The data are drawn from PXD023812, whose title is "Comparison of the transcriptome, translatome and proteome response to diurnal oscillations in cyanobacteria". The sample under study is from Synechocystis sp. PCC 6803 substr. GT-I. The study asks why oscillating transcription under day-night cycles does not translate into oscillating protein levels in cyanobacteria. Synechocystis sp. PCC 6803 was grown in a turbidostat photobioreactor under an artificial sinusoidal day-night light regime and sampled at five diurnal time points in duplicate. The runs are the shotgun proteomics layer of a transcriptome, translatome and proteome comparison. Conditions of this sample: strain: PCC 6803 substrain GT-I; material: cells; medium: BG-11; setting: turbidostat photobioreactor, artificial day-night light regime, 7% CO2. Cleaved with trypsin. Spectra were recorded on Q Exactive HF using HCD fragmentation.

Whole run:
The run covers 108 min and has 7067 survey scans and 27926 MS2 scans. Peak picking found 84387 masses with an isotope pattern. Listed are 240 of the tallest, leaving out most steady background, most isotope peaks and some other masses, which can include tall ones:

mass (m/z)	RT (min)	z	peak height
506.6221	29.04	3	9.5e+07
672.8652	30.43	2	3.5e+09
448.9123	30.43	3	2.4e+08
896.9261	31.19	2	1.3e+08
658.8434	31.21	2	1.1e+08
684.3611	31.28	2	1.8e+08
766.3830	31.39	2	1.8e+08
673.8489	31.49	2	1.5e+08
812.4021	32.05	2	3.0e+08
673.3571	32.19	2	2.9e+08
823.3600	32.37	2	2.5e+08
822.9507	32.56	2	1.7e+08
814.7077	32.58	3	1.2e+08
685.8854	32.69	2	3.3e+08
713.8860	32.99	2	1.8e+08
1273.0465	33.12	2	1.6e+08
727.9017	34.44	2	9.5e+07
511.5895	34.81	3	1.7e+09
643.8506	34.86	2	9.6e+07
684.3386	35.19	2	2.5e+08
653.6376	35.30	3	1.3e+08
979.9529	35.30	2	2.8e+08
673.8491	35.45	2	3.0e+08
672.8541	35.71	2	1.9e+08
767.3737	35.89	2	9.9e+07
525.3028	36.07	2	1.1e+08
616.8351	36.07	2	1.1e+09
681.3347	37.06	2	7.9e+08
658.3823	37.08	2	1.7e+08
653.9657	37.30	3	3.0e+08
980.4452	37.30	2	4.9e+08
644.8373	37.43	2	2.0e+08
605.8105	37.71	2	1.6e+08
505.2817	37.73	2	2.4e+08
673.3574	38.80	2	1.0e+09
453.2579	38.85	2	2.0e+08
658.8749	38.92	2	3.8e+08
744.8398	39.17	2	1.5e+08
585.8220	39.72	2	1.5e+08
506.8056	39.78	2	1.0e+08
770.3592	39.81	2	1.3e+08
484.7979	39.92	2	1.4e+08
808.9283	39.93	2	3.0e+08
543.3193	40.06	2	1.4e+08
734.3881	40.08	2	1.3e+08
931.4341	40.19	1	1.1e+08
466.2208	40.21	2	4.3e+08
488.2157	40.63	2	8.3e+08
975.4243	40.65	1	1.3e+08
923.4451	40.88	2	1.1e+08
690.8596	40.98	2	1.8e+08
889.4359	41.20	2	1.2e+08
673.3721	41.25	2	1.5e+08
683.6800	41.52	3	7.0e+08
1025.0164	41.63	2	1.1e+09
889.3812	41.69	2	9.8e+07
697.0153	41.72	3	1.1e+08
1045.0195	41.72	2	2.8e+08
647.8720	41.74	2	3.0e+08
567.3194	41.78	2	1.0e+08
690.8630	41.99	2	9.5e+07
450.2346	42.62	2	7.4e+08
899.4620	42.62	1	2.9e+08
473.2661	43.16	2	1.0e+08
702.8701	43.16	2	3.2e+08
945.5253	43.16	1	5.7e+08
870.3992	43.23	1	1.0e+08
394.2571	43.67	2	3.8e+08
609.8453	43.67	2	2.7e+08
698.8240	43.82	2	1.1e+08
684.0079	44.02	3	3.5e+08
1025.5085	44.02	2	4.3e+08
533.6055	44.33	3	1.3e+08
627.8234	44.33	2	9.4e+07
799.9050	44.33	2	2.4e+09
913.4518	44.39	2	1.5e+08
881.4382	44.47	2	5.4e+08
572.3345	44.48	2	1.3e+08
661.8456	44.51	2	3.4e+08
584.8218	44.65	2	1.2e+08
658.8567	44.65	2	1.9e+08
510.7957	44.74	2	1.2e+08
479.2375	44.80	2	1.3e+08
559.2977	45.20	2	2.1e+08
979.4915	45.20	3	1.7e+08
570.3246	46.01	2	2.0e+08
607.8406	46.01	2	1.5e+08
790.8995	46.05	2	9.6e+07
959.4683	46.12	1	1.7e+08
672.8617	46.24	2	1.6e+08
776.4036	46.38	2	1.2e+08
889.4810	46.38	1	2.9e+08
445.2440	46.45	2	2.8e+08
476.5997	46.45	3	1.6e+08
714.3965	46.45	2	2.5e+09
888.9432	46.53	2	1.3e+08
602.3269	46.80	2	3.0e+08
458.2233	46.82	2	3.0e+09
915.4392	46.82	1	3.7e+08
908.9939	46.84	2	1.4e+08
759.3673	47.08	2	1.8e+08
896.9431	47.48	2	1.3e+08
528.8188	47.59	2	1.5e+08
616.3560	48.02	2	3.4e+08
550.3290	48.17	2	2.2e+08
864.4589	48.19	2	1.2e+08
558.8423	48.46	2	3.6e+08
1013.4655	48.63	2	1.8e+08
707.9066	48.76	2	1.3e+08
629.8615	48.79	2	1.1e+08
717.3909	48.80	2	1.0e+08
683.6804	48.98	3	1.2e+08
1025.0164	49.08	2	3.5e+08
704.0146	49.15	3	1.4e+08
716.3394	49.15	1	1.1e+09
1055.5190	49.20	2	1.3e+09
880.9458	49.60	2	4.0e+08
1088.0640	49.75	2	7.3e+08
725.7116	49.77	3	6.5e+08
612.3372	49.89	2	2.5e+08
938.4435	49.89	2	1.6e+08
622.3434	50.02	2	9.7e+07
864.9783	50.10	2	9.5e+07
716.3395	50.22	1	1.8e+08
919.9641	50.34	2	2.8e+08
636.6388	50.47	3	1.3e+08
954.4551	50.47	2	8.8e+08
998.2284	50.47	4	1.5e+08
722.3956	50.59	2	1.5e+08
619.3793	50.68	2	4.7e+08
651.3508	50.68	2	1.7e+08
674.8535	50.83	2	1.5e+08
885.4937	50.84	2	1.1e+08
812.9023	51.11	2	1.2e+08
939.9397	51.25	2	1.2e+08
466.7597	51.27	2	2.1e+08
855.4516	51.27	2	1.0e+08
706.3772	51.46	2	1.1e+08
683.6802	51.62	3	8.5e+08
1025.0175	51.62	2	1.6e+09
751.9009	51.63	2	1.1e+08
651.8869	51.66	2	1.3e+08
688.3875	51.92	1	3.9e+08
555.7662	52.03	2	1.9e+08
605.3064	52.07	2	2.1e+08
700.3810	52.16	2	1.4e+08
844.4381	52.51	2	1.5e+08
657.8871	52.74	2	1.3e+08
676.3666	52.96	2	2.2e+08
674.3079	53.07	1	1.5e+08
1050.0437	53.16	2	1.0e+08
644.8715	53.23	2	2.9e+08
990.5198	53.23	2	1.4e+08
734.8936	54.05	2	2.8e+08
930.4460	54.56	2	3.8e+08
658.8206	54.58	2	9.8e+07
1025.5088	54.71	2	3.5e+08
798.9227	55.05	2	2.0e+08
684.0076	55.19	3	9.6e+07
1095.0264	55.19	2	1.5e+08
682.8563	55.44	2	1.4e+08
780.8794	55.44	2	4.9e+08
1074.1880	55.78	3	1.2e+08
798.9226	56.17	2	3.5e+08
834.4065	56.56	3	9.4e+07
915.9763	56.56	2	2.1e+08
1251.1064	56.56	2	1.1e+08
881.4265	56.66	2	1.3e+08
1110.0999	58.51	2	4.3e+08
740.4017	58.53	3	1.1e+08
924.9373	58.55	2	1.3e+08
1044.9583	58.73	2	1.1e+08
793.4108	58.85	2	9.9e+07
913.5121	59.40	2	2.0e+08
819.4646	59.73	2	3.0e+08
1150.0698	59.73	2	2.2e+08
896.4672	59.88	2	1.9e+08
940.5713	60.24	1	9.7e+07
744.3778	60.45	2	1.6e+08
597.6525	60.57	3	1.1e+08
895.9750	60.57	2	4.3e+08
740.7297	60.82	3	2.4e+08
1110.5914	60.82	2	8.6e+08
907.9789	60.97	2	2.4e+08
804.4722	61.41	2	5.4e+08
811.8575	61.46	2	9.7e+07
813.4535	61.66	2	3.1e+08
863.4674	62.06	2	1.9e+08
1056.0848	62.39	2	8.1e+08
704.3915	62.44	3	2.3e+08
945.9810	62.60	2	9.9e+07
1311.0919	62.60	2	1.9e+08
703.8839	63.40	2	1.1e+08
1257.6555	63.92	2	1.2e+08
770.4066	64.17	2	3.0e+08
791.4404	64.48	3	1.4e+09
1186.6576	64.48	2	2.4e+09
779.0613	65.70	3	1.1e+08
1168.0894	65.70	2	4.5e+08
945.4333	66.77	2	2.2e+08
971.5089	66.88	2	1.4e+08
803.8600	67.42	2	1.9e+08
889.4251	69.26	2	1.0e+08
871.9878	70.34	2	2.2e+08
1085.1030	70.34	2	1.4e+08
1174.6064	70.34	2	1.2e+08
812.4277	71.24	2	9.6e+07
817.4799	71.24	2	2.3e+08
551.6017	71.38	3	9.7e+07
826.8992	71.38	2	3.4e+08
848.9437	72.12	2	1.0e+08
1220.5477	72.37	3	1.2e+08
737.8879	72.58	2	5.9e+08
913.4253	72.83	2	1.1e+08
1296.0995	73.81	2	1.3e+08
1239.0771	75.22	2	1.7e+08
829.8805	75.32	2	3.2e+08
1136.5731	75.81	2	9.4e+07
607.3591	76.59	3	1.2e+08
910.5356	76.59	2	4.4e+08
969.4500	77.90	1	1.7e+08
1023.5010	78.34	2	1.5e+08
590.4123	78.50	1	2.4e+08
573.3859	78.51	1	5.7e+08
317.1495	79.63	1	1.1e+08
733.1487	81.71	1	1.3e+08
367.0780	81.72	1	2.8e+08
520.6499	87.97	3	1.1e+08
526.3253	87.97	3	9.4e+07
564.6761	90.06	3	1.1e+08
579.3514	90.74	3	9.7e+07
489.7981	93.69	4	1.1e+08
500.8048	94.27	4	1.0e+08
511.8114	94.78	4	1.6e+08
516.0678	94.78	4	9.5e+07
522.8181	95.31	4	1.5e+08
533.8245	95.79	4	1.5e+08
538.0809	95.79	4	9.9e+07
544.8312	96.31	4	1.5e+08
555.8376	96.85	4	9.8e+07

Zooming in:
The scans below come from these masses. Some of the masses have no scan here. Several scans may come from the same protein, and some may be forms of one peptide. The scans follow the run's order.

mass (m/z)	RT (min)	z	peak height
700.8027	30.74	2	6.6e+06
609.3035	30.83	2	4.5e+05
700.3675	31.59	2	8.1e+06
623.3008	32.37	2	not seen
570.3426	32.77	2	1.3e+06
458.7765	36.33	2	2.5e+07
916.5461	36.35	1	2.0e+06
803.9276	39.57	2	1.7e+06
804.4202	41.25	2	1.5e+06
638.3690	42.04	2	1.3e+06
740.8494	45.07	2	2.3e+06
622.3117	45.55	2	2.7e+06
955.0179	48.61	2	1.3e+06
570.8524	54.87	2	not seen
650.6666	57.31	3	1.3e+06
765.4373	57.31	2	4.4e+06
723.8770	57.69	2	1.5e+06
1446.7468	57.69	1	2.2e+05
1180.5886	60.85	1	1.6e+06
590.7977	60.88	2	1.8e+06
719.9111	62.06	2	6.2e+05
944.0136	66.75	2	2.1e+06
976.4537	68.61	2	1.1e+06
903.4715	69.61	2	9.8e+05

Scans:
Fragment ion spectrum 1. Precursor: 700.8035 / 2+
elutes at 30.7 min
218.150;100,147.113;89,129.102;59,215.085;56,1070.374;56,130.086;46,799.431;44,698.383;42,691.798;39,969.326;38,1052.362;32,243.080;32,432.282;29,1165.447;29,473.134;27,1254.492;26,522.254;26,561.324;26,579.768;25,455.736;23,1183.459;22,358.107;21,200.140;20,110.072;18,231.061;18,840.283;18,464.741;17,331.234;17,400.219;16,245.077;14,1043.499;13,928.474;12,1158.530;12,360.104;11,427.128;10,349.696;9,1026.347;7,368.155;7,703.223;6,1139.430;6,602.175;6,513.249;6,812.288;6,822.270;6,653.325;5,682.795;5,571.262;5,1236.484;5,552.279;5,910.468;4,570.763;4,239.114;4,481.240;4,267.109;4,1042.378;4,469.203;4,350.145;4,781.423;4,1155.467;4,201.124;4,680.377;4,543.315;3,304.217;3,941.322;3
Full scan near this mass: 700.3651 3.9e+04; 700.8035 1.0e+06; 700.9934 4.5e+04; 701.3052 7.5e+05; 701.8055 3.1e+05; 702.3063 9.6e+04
Annotated peaks: y1 at 147.113, y2 at 218.150, y3 at 331.234, y4 at 432.282, y5 at 561.324, y6 at 698.383, y6++ at 349.696, y7 at 799.431, y7++ at 400.219, y8 at 928.474, y8++ at 464.741, y9 at 1043.499, y9++ at 522.254, y10 at 1158.530, y10++ at 579.768, b2 at 243.080, b3 at 358.107, b4 at 473.134, b5 at 602.175, b6 at 703.223, b7 at 840.283, b8 at 969.326, b9 at 1070.374, b10 at 1183.459, b11 at 1254.492, y1-H2O at 129.102, y1-NH3 at 130.086, y2-H2O at 200.140, y2-NH3 at 201.124, y5-H2O at 543.315, y6-H2O at 680.377, y7-H2O at 781.423, y8-H2O at 910.468, y8-H2O++ at 455.736, y9-H2O++ at 513.249, y10-H2O++ at 570.763, b7-H2O at 822.270, b9-H2O at 1052.362, b10-H2O at 1165.447, b11-H2O at 1236.484, a2 at 215.085, a7 at 812.288, a9 at 1042.378, a10 at 1155.467, precursor-H2O++ at 691.798, internal DD at 231.061, internal TH at 239.114, internal DE at 245.077, internal HE at 267.109, internal ETH-H2O at 350.145, internal DDE at 360.104, internal ETH at 368.155, internal THET at 469.203, internal HETI at 481.240, immonium H at 110.072, y10-H2O++ 13C at 571.262
Proposed sequence: C[Pyro-carbamidomethyl]VDDETHETIAK (leaning, 75%); something else (doubtful, 25%)

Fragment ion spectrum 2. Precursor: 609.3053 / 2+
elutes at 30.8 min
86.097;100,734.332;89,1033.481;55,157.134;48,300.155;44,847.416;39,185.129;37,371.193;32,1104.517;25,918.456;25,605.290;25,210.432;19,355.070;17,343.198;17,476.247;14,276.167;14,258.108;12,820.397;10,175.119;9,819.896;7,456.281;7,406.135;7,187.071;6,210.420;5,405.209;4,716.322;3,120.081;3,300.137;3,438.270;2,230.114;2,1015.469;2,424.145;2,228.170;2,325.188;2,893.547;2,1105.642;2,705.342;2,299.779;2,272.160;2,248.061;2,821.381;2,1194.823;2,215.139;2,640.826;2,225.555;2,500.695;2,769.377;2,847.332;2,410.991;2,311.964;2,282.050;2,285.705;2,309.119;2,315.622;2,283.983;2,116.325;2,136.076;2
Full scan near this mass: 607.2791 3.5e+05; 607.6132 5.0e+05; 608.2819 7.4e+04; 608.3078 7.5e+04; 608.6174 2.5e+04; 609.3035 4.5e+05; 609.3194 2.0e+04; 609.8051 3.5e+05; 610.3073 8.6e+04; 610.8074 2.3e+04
Annotated peaks: y1 at 175.119, y2 at 276.167, y3 at 405.209, y4 at 476.247, y5 at 605.290, y6 at 734.332, y7 at 847.416, y8 at 918.456, y9 at 1033.481, y10 at 1104.517, b2 at 185.129, b3 at 300.155, b4 at 371.193, y6-H2O at 716.322, y9-H2O at 1015.469, a2 at 157.134, a3 at 272.160, a4 at 343.198, internal AD at 187.071, internal ADA at 258.108, immonium L/I at 86.097
Proposed sequence: IADAIEEAETR (confident, 99%)

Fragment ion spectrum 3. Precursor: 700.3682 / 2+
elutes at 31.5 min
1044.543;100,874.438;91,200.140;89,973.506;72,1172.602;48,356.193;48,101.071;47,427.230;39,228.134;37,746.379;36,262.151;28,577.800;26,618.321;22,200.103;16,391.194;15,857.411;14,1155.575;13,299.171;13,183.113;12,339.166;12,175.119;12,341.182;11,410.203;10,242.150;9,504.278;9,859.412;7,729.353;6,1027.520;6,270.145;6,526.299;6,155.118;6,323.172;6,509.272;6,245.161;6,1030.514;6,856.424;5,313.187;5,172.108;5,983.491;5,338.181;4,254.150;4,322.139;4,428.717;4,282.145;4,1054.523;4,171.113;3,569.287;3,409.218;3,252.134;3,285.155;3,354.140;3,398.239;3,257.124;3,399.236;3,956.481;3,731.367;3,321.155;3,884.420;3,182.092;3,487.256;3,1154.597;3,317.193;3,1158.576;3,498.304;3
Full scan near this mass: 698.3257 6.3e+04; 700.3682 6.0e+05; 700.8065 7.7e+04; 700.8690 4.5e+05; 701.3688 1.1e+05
Annotated peaks: y1 at 175.119, y2 at 262.151, y3 at 391.194, y4 at 504.278, y5 at 618.321, y6 at 746.379, y7 at 874.438, y8 at 973.506, y8++ at 487.256, y9 at 1044.543, y10 at 1172.602, b2 at 228.134, b3 at 356.193, b4 at 427.230, b5 at 526.299, y6-NH3 at 729.353, y7-H2O at 856.424, y7-NH3 at 857.411, y7-H2O++ at 428.717, y8-NH3 at 956.481, y9-NH3 at 1027.520, y10-H2O at 1154.597, y10-NH3 at 1155.575, y10-H2O++ at 577.800, b3-H2O at 338.181, b3-NH3 at 339.166, b4-H2O at 409.218, b4-NH3 at 410.203, b5-NH3 at 509.272, a2 at 200.140, a4 at 399.236, a5 at 498.304, internal AV at 171.113, internal QA-CO at 172.108, internal QA at 200.103, internal LQ at 242.150, internal QQ at 257.124, internal QAV at 299.171, internal LQA at 313.187, immonium Q at 101.071
Proposed sequence: NLQAVQQNLESR (confident, 99%)

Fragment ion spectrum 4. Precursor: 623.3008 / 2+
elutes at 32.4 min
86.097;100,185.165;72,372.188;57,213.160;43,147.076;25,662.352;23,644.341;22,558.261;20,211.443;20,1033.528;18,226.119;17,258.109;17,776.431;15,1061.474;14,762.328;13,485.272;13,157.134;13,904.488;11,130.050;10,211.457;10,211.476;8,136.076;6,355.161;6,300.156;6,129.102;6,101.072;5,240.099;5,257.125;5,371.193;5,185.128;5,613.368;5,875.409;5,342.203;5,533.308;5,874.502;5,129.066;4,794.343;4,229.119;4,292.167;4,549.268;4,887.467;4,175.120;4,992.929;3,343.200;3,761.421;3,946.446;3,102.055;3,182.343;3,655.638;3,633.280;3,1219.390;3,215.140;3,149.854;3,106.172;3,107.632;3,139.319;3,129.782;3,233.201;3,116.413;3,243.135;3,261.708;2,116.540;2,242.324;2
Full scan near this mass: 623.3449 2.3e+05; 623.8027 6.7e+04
Relative to scan 2, the neutral mass is about 27.99 Da heavier. Shared peaks include that scan's b2, b3, b4 and y1. Moved by the same mass: that scan's y5 to 633.280, y6 to 762.328, y7 to 875.409, y8 to 946.446, y9 to 1061.474.
Annotated peaks: y1 at 175.120, y5 at 633.280, y6 at 762.328, y7 at 875.409, y8 at 946.446, y9 at 1061.474, b2 at 185.128, b3 at 300.156, b4 at 371.193, a2 at 157.134, a4 at 343.200, internal ADA at 258.109, immonium L/I at 86.097, immonium E at 102.055
Proposed sequence: IADAIEEAET[Formyl]R (leaning, 70%); something else (doubtful, 30%)

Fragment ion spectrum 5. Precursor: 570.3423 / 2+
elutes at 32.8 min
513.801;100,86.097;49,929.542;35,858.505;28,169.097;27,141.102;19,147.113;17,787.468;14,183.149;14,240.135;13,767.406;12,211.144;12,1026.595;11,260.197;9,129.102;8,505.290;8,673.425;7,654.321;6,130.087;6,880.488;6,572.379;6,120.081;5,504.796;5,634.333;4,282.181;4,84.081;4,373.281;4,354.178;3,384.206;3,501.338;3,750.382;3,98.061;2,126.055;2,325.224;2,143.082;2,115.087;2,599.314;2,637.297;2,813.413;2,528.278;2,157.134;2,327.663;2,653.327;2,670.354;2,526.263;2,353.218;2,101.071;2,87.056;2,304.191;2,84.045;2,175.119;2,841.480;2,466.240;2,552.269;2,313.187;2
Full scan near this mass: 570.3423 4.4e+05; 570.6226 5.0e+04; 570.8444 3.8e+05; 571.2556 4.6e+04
Annotated peaks: y1 at 147.113, y2 at 260.197, y3 at 373.281, y4 at 501.338, y5 at 572.379, y6 at 673.425, y7 at 787.468, y8 at 858.505, y9 at 929.542, y10 at 1026.595, y10++ at 513.801, b2 at 211.144, b3 at 282.181, b4 at 353.218, b8 at 767.406, b9 at 880.488, y1-H2O at 129.102, y1-NH3 at 130.087, y8-NH3 at 841.480, y10-H2O++ at 504.796, y10-NH3++ at 505.290, b8-NH3 at 750.382, a2 at 183.149, a4 at 325.224, internal AA-CO at 115.087, internal PA-CO at 141.102, internal AA at 143.082, internal PA at 169.097, internal PAA at 240.135, internal AQI at 313.187, internal PAAN at 354.178, internal PAANTA at 526.263, immonium Q-NH3 at 84.045, immonium K-NH3 at 84.081, immonium L/I at 86.097, immonium N at 87.056, immonium Q at 101.071
Proposed sequence: IPAANTAQIIK (confident, 99%)

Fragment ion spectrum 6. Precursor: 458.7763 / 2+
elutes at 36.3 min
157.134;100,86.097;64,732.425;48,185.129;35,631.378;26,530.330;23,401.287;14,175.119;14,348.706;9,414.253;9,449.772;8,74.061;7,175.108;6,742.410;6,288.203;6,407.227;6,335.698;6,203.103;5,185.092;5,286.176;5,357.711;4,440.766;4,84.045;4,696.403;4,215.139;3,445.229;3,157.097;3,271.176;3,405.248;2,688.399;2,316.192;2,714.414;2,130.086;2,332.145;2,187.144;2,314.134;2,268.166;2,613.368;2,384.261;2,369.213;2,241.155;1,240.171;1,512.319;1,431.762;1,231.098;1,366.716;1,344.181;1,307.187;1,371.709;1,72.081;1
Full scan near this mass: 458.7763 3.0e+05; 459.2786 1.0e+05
Annotated peaks: y1 at 175.119, y2 at 288.203, y3 at 401.287, y4 at 530.330, y5 at 631.378, y5++ at 316.192, y6 at 732.425, y6++ at 366.716, b2 at 185.129, b3 at 286.176, y2-NH3 at 271.176, y3-NH3 at 384.261, y4-H2O at 512.319, y5-H2O at 613.368, y5-H2O++ at 307.187, y6-H2O at 714.414, y6-H2O++ at 357.711, y7-H2O++ at 414.253, b3-H2O at 268.166, b4-H2O at 369.213, a2 at 157.134, precursor-H2O++ at 449.772, internal TT-CO at 175.108, internal TT-H2O at 185.092, internal LT-CO at 187.144, internal TT at 203.103, internal LT at 215.139, internal TE at 231.098, internal TTE-H2O at 314.134, internal TTE at 332.145, internal TEL at 344.181, internal LTTE at 445.229, immonium T at 74.061, immonium E-H2O at 84.045, immonium L/I at 86.097
Proposed sequence: ALTTELIR (confident, 99%)

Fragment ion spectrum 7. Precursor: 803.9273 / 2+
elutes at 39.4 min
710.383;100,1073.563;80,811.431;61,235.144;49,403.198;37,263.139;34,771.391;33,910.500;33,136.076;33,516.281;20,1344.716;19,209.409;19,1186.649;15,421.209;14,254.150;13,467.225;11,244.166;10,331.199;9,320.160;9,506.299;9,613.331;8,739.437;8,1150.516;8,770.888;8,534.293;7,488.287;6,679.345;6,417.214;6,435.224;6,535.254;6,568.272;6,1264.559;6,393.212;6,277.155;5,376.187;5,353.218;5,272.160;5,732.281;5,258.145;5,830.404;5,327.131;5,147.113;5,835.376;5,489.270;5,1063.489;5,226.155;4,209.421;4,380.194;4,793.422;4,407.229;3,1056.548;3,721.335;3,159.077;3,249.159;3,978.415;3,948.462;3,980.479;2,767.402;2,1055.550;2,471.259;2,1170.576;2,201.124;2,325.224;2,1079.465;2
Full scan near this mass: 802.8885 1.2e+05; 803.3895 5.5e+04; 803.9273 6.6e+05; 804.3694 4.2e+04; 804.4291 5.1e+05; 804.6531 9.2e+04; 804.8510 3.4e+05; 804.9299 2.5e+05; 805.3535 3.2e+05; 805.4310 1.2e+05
Annotated peaks: y1 at 147.113, y2 at 244.166, y3 at 331.199, y5 at 516.281, y6 at 613.331, y7 at 710.383, y8 at 811.431, y9 at 910.500, y10 at 1073.563, y11 at 1186.649, y13 at 1344.716, b2 at 263.139, b3 at 320.160, b4 at 421.209, b5 at 534.293, y2-H2O at 226.155, y8-H2O at 793.422, y10-H2O at 1055.550, b4-H2O at 403.198, b6-H2O at 679.345, a2 at 235.144, a4 at 393.212, a5 at 506.299, internal GT at 159.077, internal VT at 201.124, internal IY-CO at 249.159, internal GTI-H2O at 254.150, internal VGT at 258.145, internal GTI at 272.160, internal IY at 277.155, internal PPNA at 380.194, internal GTIY at 435.224, internal PPNAS at 467.225, immonium Y at 136.076, y10-H2O 13C at 1056.548
Proposed sequence: YVGTIYVTPPNASPK (confident, 99%)
Probably mixed in: DTQNSDLNWC[Carbamidomethyl]EVK (2+), giving y4 at 535.254, y5 at 721.335, y6 at 835.376, y7 at 948.462, y8 at 1063.489, y9 at 1150.516, y10 at 1264.559

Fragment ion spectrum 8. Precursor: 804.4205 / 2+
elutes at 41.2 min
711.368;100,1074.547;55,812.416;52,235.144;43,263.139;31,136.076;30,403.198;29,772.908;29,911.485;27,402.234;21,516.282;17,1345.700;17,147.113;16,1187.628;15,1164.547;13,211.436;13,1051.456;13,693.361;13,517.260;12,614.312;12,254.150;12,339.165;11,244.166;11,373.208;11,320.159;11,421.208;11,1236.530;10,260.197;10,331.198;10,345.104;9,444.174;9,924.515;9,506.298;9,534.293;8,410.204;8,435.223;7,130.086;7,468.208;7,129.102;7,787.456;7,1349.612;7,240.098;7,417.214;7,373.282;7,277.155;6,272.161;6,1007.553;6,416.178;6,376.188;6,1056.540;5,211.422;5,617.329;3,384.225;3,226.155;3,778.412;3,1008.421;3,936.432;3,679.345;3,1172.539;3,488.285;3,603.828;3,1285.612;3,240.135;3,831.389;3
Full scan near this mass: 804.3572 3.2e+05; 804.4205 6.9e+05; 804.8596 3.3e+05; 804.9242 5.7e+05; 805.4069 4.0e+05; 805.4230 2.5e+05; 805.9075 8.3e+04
Compared with scan 7, the neutral mass is about 0.99 Da heavier. The peaks in common include scan 7's b2, b3, b4, b5, y1, y2 and y3. Shifted by that mass: that scan's y5 to 517.260, y6 to 614.312, y7 to 711.368, y8 to 812.416, y9 to 911.485.
Annotated peaks: y1 at 147.113, y2 at 244.166, y3 at 331.198, y4 at 402.234, y5 at 517.260, y6 at 614.312, y7 at 711.368, y8 at 812.416, y9 at 911.485, y10 at 1074.547, y11 at 1187.628, y13 at 1345.700, b2 at 263.139, b3 at 320.159, b4 at 421.208, b5 at 534.293, y1-H2O at 129.102, y1-NH3 at 130.086, y2-H2O at 226.155, y4-H2O at 384.225, y7-H2O at 693.361, y10-H2O at 1056.540, b4-H2O at 403.198, b5-H2O at 516.282, b6-H2O at 679.345, b7-H2O at 778.412, a2 at 235.144, a5 at 506.298, internal GTI-H2O at 254.150, internal GTI at 272.161, internal IY at 277.155, internal GTIY at 435.223, internal PPN[Deamidated]AS at 468.208, immonium Y at 136.076
Proposed sequence: YVGTIYVTPPN[Deamidated]ASPK (confident, 99%)

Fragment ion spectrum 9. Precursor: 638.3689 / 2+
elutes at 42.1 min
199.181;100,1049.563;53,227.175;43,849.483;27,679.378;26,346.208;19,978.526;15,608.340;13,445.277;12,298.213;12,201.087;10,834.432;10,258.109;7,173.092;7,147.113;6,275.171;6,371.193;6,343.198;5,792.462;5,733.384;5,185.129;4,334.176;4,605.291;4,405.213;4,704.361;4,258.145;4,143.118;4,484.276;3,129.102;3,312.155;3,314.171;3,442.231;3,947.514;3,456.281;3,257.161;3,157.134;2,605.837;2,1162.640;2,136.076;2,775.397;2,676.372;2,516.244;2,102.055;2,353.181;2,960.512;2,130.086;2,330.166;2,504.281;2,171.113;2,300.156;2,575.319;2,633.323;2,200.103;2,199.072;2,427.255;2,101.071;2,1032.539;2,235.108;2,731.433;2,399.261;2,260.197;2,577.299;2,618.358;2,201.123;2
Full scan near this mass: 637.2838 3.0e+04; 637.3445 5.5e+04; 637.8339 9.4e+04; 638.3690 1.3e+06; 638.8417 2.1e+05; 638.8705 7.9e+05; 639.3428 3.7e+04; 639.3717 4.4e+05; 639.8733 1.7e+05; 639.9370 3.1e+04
Annotated peaks: y1 at 147.113, y2 at 275.171, y3 at 346.208, y4 at 445.277, y5 at 608.340, y6 at 679.378, y7 at 792.462, y8 at 849.483, y9 at 978.526, y10 at 1049.563, y11 at 1162.640, b2 at 227.175, b3 at 298.213, b4 at 427.255, b5 at 484.276, y1-H2O at 129.102, y1-NH3 at 130.086, y2-H2O at 257.161, y2-NH3 at 258.145, y9-H2O at 960.512, y10-NH3 at 1032.539, a2 at 199.181, a4 at 399.261, a5 at 456.281, internal GI-CO at 143.118, internal IA-CO at 157.134, internal GI at 171.113, internal AE-CO at 173.092, internal IA at 185.129, internal AQ at 200.103, internal AE at 201.087, internal AY at 235.108, internal AEG at 258.109, internal EGI at 300.156, internal IAE at 314.171, internal AYV at 334.176, internal IAEG at 371.193, internal GIAY at 405.213, immonium Q at 101.071, immonium E at 102.055, immonium Y at 136.076
Proposed sequence: LIAEGIAYVAQK (confident, 99%)

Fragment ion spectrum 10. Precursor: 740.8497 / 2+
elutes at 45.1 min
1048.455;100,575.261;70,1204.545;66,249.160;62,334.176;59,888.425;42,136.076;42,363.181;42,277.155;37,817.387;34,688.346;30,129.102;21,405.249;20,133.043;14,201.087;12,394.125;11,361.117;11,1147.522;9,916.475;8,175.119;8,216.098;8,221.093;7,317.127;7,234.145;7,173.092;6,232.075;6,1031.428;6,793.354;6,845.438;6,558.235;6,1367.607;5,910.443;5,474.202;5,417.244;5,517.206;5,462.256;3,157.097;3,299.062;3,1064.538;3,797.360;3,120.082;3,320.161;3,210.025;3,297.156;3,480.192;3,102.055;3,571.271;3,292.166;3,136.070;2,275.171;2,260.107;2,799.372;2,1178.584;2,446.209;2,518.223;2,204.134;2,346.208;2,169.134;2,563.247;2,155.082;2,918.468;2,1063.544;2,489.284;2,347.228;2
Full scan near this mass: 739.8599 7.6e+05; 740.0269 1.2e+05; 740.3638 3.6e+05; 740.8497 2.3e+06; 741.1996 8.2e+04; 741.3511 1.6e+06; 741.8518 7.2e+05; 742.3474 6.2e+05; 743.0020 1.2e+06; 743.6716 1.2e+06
Annotated peaks: y1 at 175.119, y3 at 363.181, y5 at 575.261, y6 at 688.346, y7 at 817.387, y8 at 888.425, y9 at 1048.455, y10 at 1147.522, y11 at 1204.545, y12 at 1367.607, b2 at 277.155, b3 at 334.176, b7 at 793.354, y5-NH3 at 558.235, y7-H2O at 799.372, y9-NH3 at 1031.428, a2 at 249.160, internal GV-CO at 129.102, internal GV at 157.097, internal YG at 221.093, internal C[Carbamidomethyl]A at 232.075, internal VC[Carbamidomethyl] at 260.107, internal GVC[Carbamidomethyl] at 317.127, internal YGV at 320.161, internal C[Carbamidomethyl]AE at 361.117, internal C[Carbamidomethyl]AEI at 474.202, internal YGVC[Carbamidomethyl] at 480.192, immonium E at 102.055, immonium C(cam) at 133.043, immonium Y at 136.076
Proposed sequence: IYGVC[Carbamidomethyl]AEIPDGMR (confident, 99%)
Probably mixed in: AETNFAEEVAAAAKG (2+), giving b2 at 201.087, y2 at 204.134, y3 at 275.171, y4 at 346.208, y5 at 417.244, b5 at 563.247, y9 at 845.438, y10 at 916.475, y11 at 1063.544

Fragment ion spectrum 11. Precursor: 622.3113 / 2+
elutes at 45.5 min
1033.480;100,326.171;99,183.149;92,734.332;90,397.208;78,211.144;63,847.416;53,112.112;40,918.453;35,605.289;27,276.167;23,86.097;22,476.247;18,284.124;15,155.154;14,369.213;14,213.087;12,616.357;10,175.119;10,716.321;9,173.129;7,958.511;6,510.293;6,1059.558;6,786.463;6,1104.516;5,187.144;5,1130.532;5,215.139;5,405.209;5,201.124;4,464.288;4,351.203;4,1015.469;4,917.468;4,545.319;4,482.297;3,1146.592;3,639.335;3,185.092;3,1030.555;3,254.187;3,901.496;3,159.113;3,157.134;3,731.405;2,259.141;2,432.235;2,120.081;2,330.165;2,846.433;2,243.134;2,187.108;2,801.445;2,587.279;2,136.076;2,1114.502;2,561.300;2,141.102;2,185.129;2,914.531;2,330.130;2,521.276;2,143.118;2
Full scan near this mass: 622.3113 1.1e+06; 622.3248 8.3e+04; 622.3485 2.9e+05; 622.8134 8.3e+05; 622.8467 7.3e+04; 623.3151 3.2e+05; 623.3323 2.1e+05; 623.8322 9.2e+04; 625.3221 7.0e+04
Compared with scan 2, this peptide measures about 26.01 Da heavier. The peaks in common include scan 2's y3, y4, y5, y6, y7, y8, y9 and y10. Shifted by that mass: that scan's b2 to 211.144, b3 to 326.171, b4 to 397.208.
Annotated peaks: y1 at 175.119, y2 at 276.167, y3 at 405.209, y4 at 476.247, y5 at 605.289, y6 at 734.332, y7 at 847.416, y8 at 918.453, y9 at 1033.480, y10 at 1104.516, b2 at 211.144, b3 at 326.171, b4 at 397.208, b5 at 510.293, b6 at 639.335, y2-NH3 at 259.141, y5-H2O at 587.279, y6-H2O at 716.321, y9-H2O at 1015.469, a1 at 112.112, a2 at 183.149, a4 at 369.213, a5 at 482.297, internal AI-CO at 157.134, internal AI at 185.129, internal IE-CO at 215.139, internal IE at 243.134, internal EEA at 330.130, immonium L/I at 86.097
Proposed sequence: [Delta:H(2)C(2)]-IADAIEEAETR (fairly confident, 85%); something else (doubtful, 15%)

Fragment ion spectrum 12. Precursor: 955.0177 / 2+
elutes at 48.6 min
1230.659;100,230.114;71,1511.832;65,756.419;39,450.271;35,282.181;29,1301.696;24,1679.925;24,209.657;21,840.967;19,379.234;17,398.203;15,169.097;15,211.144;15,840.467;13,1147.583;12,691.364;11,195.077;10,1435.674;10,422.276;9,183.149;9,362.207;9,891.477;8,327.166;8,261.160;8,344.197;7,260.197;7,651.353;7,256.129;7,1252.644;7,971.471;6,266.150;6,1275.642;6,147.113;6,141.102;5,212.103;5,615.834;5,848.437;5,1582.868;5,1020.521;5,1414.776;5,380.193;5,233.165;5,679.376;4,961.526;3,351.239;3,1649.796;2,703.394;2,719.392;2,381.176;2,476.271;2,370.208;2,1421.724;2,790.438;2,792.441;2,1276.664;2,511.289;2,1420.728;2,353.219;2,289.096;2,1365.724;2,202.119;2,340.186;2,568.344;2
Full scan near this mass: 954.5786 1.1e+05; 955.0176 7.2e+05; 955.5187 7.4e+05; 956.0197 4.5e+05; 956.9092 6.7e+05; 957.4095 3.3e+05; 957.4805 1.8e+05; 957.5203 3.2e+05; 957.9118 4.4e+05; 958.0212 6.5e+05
Annotated peaks: y1 at 147.113, y2 at 260.197, y4 at 476.271, y6 at 691.364, y7 at 790.438, y8 at 891.477, y9 at 1020.521, y11 at 1230.659, y11++ at 615.834, y12 at 1301.696, y12++ at 651.353, y13 at 1414.776, y14 at 1511.832, y14++ at 756.419, y15 at 1582.868, y16 at 1679.925, y16++ at 840.467, b2 at 230.114, b3 at 327.166, b4 at 398.203, b7 at 679.376, b2-H2O at 212.103, b4-H2O at 380.193, b4-NH3 at 381.176, a2 at 202.119, a4 at 370.208, internal PA-CO at 141.102, internal PA at 169.097, internal PL-CO at 183.149, internal PL at 211.144, internal PAP at 266.150, internal APL at 282.181, internal PLE at 340.186, internal APLA at 353.219, internal PAPL at 379.234, internal PAPLA at 450.271, y16++ 13C at 840.967
Proposed sequence: TQPAPLAPLETVSQTDIK (confident, 99%)

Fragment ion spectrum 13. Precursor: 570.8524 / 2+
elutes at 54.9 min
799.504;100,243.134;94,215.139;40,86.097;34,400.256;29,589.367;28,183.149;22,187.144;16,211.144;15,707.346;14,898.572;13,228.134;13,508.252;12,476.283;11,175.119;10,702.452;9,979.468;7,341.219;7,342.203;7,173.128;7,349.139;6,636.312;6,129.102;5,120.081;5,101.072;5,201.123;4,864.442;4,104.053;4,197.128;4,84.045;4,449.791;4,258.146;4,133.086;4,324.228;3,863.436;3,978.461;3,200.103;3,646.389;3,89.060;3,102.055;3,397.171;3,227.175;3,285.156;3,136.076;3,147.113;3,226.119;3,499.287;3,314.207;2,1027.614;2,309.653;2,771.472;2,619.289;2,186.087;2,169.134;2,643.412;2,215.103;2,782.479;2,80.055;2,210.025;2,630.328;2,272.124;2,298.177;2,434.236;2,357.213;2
Annotated peaks: y1 at 175.119, y4 at 476.283, y5 at 589.367, y6 at 702.452, y7 at 799.504, y7++ at 400.256, y8 at 898.572, y8++ at 449.791, y9 at 1027.614, b2 at 243.134, b3 at 342.203, y7-NH3 at 782.479, a2 at 215.139, a3 at 314.207, internal VP-CO at 169.134, internal IS-CO at 173.128, internal PI-CO at 183.149, internal VP at 197.128, internal IS at 201.123, internal PI at 211.144, internal II at 227.175, internal PII at 324.228, immonium E-H2O at 84.045, immonium L/I at 86.097, immonium E at 102.055
Proposed sequence: LEVPIISLTR (confident, 99%)
Probably mixed in: TLVANMVDGVAQGFER (3+), giving b5 at 499.287, y4 at 508.252, b6 at 630.328, y5 at 636.312, y6 at 707.346, y8 at 863.436, y9 at 978.461

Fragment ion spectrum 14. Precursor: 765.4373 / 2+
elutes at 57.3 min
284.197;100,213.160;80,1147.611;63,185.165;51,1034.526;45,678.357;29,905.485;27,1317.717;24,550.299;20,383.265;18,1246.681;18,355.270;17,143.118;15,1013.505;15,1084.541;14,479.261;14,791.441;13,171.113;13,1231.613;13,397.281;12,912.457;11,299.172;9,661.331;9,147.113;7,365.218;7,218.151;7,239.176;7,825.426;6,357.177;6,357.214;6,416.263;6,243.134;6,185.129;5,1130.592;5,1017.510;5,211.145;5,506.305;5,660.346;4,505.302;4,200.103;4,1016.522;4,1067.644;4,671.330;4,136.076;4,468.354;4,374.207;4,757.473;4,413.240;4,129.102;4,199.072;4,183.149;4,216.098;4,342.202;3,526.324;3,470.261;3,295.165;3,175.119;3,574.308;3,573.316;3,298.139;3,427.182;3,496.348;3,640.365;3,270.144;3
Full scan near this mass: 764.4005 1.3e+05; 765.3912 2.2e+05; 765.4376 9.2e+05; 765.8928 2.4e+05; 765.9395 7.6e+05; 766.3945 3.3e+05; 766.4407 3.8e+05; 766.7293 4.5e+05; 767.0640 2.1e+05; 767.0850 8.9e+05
Annotated peaks: y1 at 147.113, y2 at 218.151, y3 at 365.218, y4 at 479.261, y5 at 550.299, y6 at 678.357, y7 at 791.441, y8 at 905.485, y9 at 1034.526, y10 at 1147.611, y10++ at 574.308, y11 at 1246.681, y12 at 1317.717, b2 at 213.160, b3 at 284.197, b4 at 383.265, b5 at 496.348, y1-H2O at 129.102, y6-NH3 at 661.331, y9-H2O at 1016.522, y9-NH3 at 1017.510, y10-NH3 at 1130.592, a2 at 185.165, a4 at 355.270, a5 at 468.354, internal AV-CO at 143.118, internal AV at 171.113, internal LA at 185.129, internal QA at 200.103, internal LE at 243.134, internal VLE at 342.202, internal LEN at 357.177, internal LAVL at 397.281, internal AVLE at 413.240, internal LENI at 470.261
Proposed sequence: VLAVLENIQANFAK (fairly confident, 90%)

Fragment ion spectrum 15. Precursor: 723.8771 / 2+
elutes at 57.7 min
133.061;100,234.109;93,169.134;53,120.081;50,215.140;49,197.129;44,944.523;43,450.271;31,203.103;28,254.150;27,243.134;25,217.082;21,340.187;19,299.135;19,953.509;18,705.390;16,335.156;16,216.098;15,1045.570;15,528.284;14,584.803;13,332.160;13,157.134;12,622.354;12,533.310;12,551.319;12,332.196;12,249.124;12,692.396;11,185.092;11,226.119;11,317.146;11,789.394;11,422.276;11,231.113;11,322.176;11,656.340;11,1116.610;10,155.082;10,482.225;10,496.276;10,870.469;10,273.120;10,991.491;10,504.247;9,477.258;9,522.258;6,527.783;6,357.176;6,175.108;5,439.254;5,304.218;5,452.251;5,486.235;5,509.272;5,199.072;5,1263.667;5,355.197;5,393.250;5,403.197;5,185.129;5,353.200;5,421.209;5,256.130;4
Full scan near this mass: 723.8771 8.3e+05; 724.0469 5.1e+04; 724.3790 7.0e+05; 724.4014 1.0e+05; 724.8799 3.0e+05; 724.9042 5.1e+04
Annotated peaks: y1 at 133.061, y2 at 234.109, y3 at 335.156, y4 at 482.225, b2 at 243.134, b3 at 340.187, b4 at 439.254, b5 at 496.276, b7 at 692.396, y2-H2O at 216.098, y2-NH3 at 217.082, y3-H2O at 317.146, b3-H2O at 322.176, a2 at 215.140, internal GP at 155.082, internal PV-CO at 169.134, internal TT-CO at 175.108, internal TT-H2O at 185.092, internal PV at 197.129, internal TT at 203.103, internal TF-H2O at 231.113, internal TF at 249.124, internal PVG at 254.150, internal GPVT at 355.197, internal TATF at 421.209, internal PVGPV at 450.271, internal PVGPVT at 551.319, immonium F at 120.081
Proposed sequence: ELPVGPVTATFTTN (confident, 99%)
Probably mixed in: ALFATPTMVEVLR (2+), giving b2 at 185.129, b3 at 332.196, y8 at 944.523, y9 at 1045.570, y10 at 1116.610

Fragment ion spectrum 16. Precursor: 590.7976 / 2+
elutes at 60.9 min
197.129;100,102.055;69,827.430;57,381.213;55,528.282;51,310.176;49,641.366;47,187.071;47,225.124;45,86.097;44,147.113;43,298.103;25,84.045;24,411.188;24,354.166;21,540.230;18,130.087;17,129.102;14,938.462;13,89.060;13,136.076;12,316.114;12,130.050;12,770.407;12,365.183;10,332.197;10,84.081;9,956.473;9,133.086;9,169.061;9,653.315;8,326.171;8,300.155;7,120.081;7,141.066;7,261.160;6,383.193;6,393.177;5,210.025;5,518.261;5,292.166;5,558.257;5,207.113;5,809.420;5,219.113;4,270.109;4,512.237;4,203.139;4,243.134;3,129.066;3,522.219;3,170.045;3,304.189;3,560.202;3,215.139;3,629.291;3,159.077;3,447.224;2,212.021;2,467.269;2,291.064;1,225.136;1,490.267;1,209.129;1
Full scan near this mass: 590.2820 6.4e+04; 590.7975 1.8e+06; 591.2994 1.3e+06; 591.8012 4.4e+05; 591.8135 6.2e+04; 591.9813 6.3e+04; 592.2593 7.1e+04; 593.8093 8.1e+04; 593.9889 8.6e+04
Annotated peaks: y1 at 147.113, y2 at 310.176, y3 at 381.213, y4 at 528.282, y5 at 641.366, y6 at 770.407, y7 at 827.430, y8 at 956.473, b2 at 225.124, b3 at 354.166, b4 at 411.188, b5 at 540.230, b6 at 653.315, y1-H2O at 129.102, y1-NH3 at 130.087, y2-H2O at 292.166, y7-H2O at 809.420, y8-H2O at 938.462, b2-H2O at 207.113, b4-H2O at 393.177, b5-H2O at 522.219, a1 at 84.045, a2 at 197.129, a3 at 326.171, a4 at 383.193, a5 at 512.237, internal EG-CO at 159.077, internal EG-H2O at 169.061, internal EG at 187.071, internal LE-CO at 215.139, internal FA at 219.113, internal LE at 243.134, internal LF at 261.160, internal EGE-H2O at 298.103, internal LEG at 300.155, internal EGE at 316.114, internal LFA at 332.197, internal GELF at 447.224, immonium K-NH3 at 84.081, immonium L/I at 86.097, immonium E at 102.055, immonium F at 120.081, immonium Y at 136.076
Proposed sequence: [Gln->pyro-Glu]-QLEGELFAYK (confident, 99%)

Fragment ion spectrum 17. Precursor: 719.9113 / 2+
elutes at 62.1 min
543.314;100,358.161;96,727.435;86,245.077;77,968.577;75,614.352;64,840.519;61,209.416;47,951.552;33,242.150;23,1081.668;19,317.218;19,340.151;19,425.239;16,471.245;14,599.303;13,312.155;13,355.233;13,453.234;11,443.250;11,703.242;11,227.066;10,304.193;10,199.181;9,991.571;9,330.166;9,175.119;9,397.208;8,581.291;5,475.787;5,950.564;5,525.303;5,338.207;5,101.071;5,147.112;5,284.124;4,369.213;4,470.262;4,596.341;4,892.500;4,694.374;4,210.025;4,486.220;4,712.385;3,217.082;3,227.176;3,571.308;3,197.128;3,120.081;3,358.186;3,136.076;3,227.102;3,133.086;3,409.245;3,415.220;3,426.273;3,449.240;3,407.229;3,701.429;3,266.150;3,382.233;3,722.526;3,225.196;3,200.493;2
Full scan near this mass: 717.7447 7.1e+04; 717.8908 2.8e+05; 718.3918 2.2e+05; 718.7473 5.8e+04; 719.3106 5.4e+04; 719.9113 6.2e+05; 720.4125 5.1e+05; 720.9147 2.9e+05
Annotated peaks: y1 at 147.112, y3 at 317.218, y5 at 543.314, y6 at 614.352, y7 at 727.435, y8 at 840.519, y9 at 968.577, y10 at 1081.668, b2 at 245.077, b3 at 358.161, b4 at 471.245, b5 at 599.303, b6 at 712.385, y5-H2O at 525.303, y6-H2O at 596.341, y9-H2O at 950.564, y9-NH3 at 951.552, y9-H2O++ at 475.787, b2-H2O at 227.066, b3-H2O at 340.151, b4-H2O at 453.234, b5-H2O at 581.291, b6-H2O at 694.374, a2 at 217.082, a3 at 330.166, a4 at 443.250, a5 at 571.308, internal LI-CO at 199.181, internal PE at 227.102, internal LI at 227.176, internal IQ at 242.150, internal PEG at 284.124, internal LIQ at 355.233, internal PEGL at 397.208, internal QILA at 426.273, internal DLIQ at 470.262, immonium Q at 101.071
Proposed sequence: EDLIQILAPEGLK (confident, 99%)

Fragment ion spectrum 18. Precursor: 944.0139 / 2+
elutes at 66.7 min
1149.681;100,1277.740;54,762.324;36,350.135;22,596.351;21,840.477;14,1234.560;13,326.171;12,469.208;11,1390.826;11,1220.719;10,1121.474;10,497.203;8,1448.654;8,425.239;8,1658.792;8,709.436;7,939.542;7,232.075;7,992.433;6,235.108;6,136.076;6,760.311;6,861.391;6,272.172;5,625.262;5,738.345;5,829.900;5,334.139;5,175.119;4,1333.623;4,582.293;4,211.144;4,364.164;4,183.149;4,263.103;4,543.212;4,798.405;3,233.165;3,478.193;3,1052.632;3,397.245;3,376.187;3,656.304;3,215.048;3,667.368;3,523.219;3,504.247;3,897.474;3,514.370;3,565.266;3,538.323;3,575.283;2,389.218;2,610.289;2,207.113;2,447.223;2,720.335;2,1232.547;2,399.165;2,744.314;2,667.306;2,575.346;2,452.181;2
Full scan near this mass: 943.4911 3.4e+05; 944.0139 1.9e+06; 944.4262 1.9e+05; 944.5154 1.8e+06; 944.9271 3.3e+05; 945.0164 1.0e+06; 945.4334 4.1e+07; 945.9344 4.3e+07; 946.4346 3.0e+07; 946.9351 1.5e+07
Annotated peaks: y1 at 175.119, y2 at 272.172, y5 at 596.351, y6 at 709.436, y7 at 840.477, y8 at 939.542, y9 at 1052.632, y10 at 1149.681, y10++ at 575.346, y11 at 1220.719, y12 at 1277.740, y13 at 1390.826, b2 at 235.108, b3 at 350.135, b4 at 497.203, b5 at 610.289, b6 at 667.306, b7 at 738.345, b7-H2O at 720.335, a2 at 207.113, a4 at 469.208, a5 at 582.293, internal PL-CO at 183.149, internal PL at 211.144, internal DF at 263.103, internal ADF at 334.139, internal DFI at 376.187, internal FIGA at 389.218, internal ADFI at 447.223, immonium Y at 136.076
Proposed sequence: YADFIGAPLVMLPVQPR (confident, 99%)

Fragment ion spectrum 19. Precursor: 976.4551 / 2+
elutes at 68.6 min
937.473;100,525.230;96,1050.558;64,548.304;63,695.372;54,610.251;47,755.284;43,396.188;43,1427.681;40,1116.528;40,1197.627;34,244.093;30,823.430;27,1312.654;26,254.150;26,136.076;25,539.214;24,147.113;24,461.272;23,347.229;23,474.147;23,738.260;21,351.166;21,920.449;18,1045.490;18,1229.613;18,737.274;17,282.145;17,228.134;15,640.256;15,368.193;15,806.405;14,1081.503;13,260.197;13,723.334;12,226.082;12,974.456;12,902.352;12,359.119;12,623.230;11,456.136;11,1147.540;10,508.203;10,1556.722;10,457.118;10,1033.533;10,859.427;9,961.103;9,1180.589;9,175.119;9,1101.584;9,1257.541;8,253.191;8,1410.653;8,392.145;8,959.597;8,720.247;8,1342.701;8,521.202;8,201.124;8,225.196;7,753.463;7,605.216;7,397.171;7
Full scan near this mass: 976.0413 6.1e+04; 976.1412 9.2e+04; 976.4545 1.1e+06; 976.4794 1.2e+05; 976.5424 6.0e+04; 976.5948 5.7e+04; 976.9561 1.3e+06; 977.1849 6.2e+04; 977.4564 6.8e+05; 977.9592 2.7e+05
Annotated peaks: y1 at 147.113, y2 at 260.197, y3 at 347.229, y4 at 461.272, y5 at 548.304, y6 at 695.372, y7 at 823.430, y8 at 937.473, y9 at 1050.558, y10 at 1197.627, y11 at 1312.654, y12 at 1427.681, y13 at 1556.722, b3 at 282.145, b4 at 396.188, b5 at 525.230, b6 at 640.256, b7 at 755.284, b8 at 902.352, b11 at 1257.541, y7-NH3 at 806.405, y8-NH3 at 920.449, y9-NH3 at 1033.533, y10-NH3 at 1180.589, y12-NH3 at 1410.653, b5-NH3 at 508.203, b6-NH3 at 623.230, b7-H2O at 737.274, b7-NH3 at 738.260, a3 at 254.150, a4 at 368.193, internal SL at 201.124, internal NE-H2O at 226.082, internal IN at 228.134, internal NE at 244.093, internal NED at 359.119, internal NEDD at 474.147
Proposed sequence: [Gln->pyro-Glu]-QGINEDDFLNQFSNSLK (confident, 99%)

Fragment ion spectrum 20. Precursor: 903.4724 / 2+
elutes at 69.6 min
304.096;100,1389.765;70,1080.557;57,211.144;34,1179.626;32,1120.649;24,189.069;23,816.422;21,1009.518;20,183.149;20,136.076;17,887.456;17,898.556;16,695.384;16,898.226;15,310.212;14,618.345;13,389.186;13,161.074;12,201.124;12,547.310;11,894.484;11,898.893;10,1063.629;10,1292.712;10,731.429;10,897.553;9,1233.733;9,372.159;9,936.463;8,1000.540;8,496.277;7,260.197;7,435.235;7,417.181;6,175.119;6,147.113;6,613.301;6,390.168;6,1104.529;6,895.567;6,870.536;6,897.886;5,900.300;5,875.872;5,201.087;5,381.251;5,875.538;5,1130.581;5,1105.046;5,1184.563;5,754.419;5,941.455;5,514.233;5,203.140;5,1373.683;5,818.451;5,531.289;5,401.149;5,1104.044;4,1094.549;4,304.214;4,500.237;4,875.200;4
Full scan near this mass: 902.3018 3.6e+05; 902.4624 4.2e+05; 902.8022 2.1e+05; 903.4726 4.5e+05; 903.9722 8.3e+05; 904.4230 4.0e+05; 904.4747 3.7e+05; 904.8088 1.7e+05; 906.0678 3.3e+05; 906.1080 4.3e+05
Annotated peaks: y1 at 147.113, y2 at 260.197, y5 at 547.310, y6 at 618.345, y7 at 731.429, y9 at 1009.518, y10 at 1080.557, y11 at 1179.626, y12 at 1292.712, y13 at 1389.765, y13++ at 695.384, b2 at 189.069, b3 at 304.096, b4 at 417.181, b5 at 514.233, a2 at 161.074, a4 at 389.186, internal LP-CO at 183.149, internal AE at 201.087, internal LP at 211.144, internal PLV at 310.212, internal PLVA at 381.251, internal PLVAD at 496.277, immonium Y at 136.076
Proposed sequence: GMDLPLVADYLASAELK (confident, 99%)

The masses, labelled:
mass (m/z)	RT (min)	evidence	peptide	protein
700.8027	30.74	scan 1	C[Pyro-carbamidomethyl]VDDETHETIAK (uncertain)	Slr1852 protein (P73603), if the peptide is right
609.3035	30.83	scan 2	IADAIEEAETR	atpF
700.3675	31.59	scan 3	NLQAVQQNLESR	Slr6012 protein (Q6YRT3)
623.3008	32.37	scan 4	IADAIEEAET[Formyl]R (uncertain)	atpF, if the peptide is right
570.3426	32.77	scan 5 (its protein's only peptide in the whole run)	IPAANTAQIIK	Sll0639 protein (P72962) (rests on one peptide)
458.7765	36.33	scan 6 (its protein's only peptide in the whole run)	ALTTELIR	rplQ (rests on one peptide)
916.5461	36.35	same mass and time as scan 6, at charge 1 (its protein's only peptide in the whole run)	ALTTELIR	rplQ (rests on one peptide)
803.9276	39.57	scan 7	YVGTIYVTPPNASPK	Slr1668 protein (P74673)
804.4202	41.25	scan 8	YVGTIYVTPPN[Deamidated]ASPK	Slr1668 protein (P74673)
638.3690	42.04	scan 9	LIAEGIAYVAQK	Slr1852 protein (P73603)
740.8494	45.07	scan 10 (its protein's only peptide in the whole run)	IYGVC[Carbamidomethyl]AEIPDGMR	Slr1116 protein (P72629) (rests on one peptide)
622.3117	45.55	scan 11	[Delta:H(2)C(2)]-IADAIEEAETR	atpF
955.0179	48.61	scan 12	TQPAPLAPLETVSQTDIK	CRISPR-associated RAMP Cmr3 (Q6ZEA9)
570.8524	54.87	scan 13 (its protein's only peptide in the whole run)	LEVPIISLTR	Slr1395 protein (P73187) (rests on one peptide)
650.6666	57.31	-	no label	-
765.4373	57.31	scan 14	VLAVLENIQANFAK	-
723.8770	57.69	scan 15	ELPVGPVTATFTTN	Slr1668 protein (P74673)
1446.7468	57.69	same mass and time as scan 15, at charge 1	ELPVGPVTATFTTN	Slr1668 protein (P74673)
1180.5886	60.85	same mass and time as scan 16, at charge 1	[Gln->pyro-Glu]-QLEGELFAYK	Slr6012 protein (Q6YRT3)
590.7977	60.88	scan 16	[Gln->pyro-Glu]-QLEGELFAYK	Slr6012 protein (Q6YRT3)
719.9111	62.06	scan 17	EDLIQILAPEGLK	Sll1367 protein (P74544)
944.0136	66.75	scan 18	YADFIGAPLVMLPVQPR	Slr6012 protein (Q6YRT3)
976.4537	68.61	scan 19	[Gln->pyro-Glu]-QGINEDDFLNQFSNSLK	Slr6012 protein (Q6YRT3)
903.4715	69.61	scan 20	GMDLPLVADYLASAELK	Sll1367 protein (P74544)

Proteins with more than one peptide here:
- Scans 3, 16, 18 and 19: 4 peptides of Slr6012 protein (slr6012, Q6YRT3). These scans cover residues 127-138, 168-177, 377-393 and 437-453 of its 730 residues.
- Scans 7, 8 and 15: 2 peptides of Slr1668 protein (slr1668, P74673). These scans cover residues 176-190 and 267-280 of its 280 residues.
- Scans 17 and 20: 2 peptides of Sll1367 protein (sll1367, P74544). These scans cover residues 25-41 and 233-245 of its 261 residues.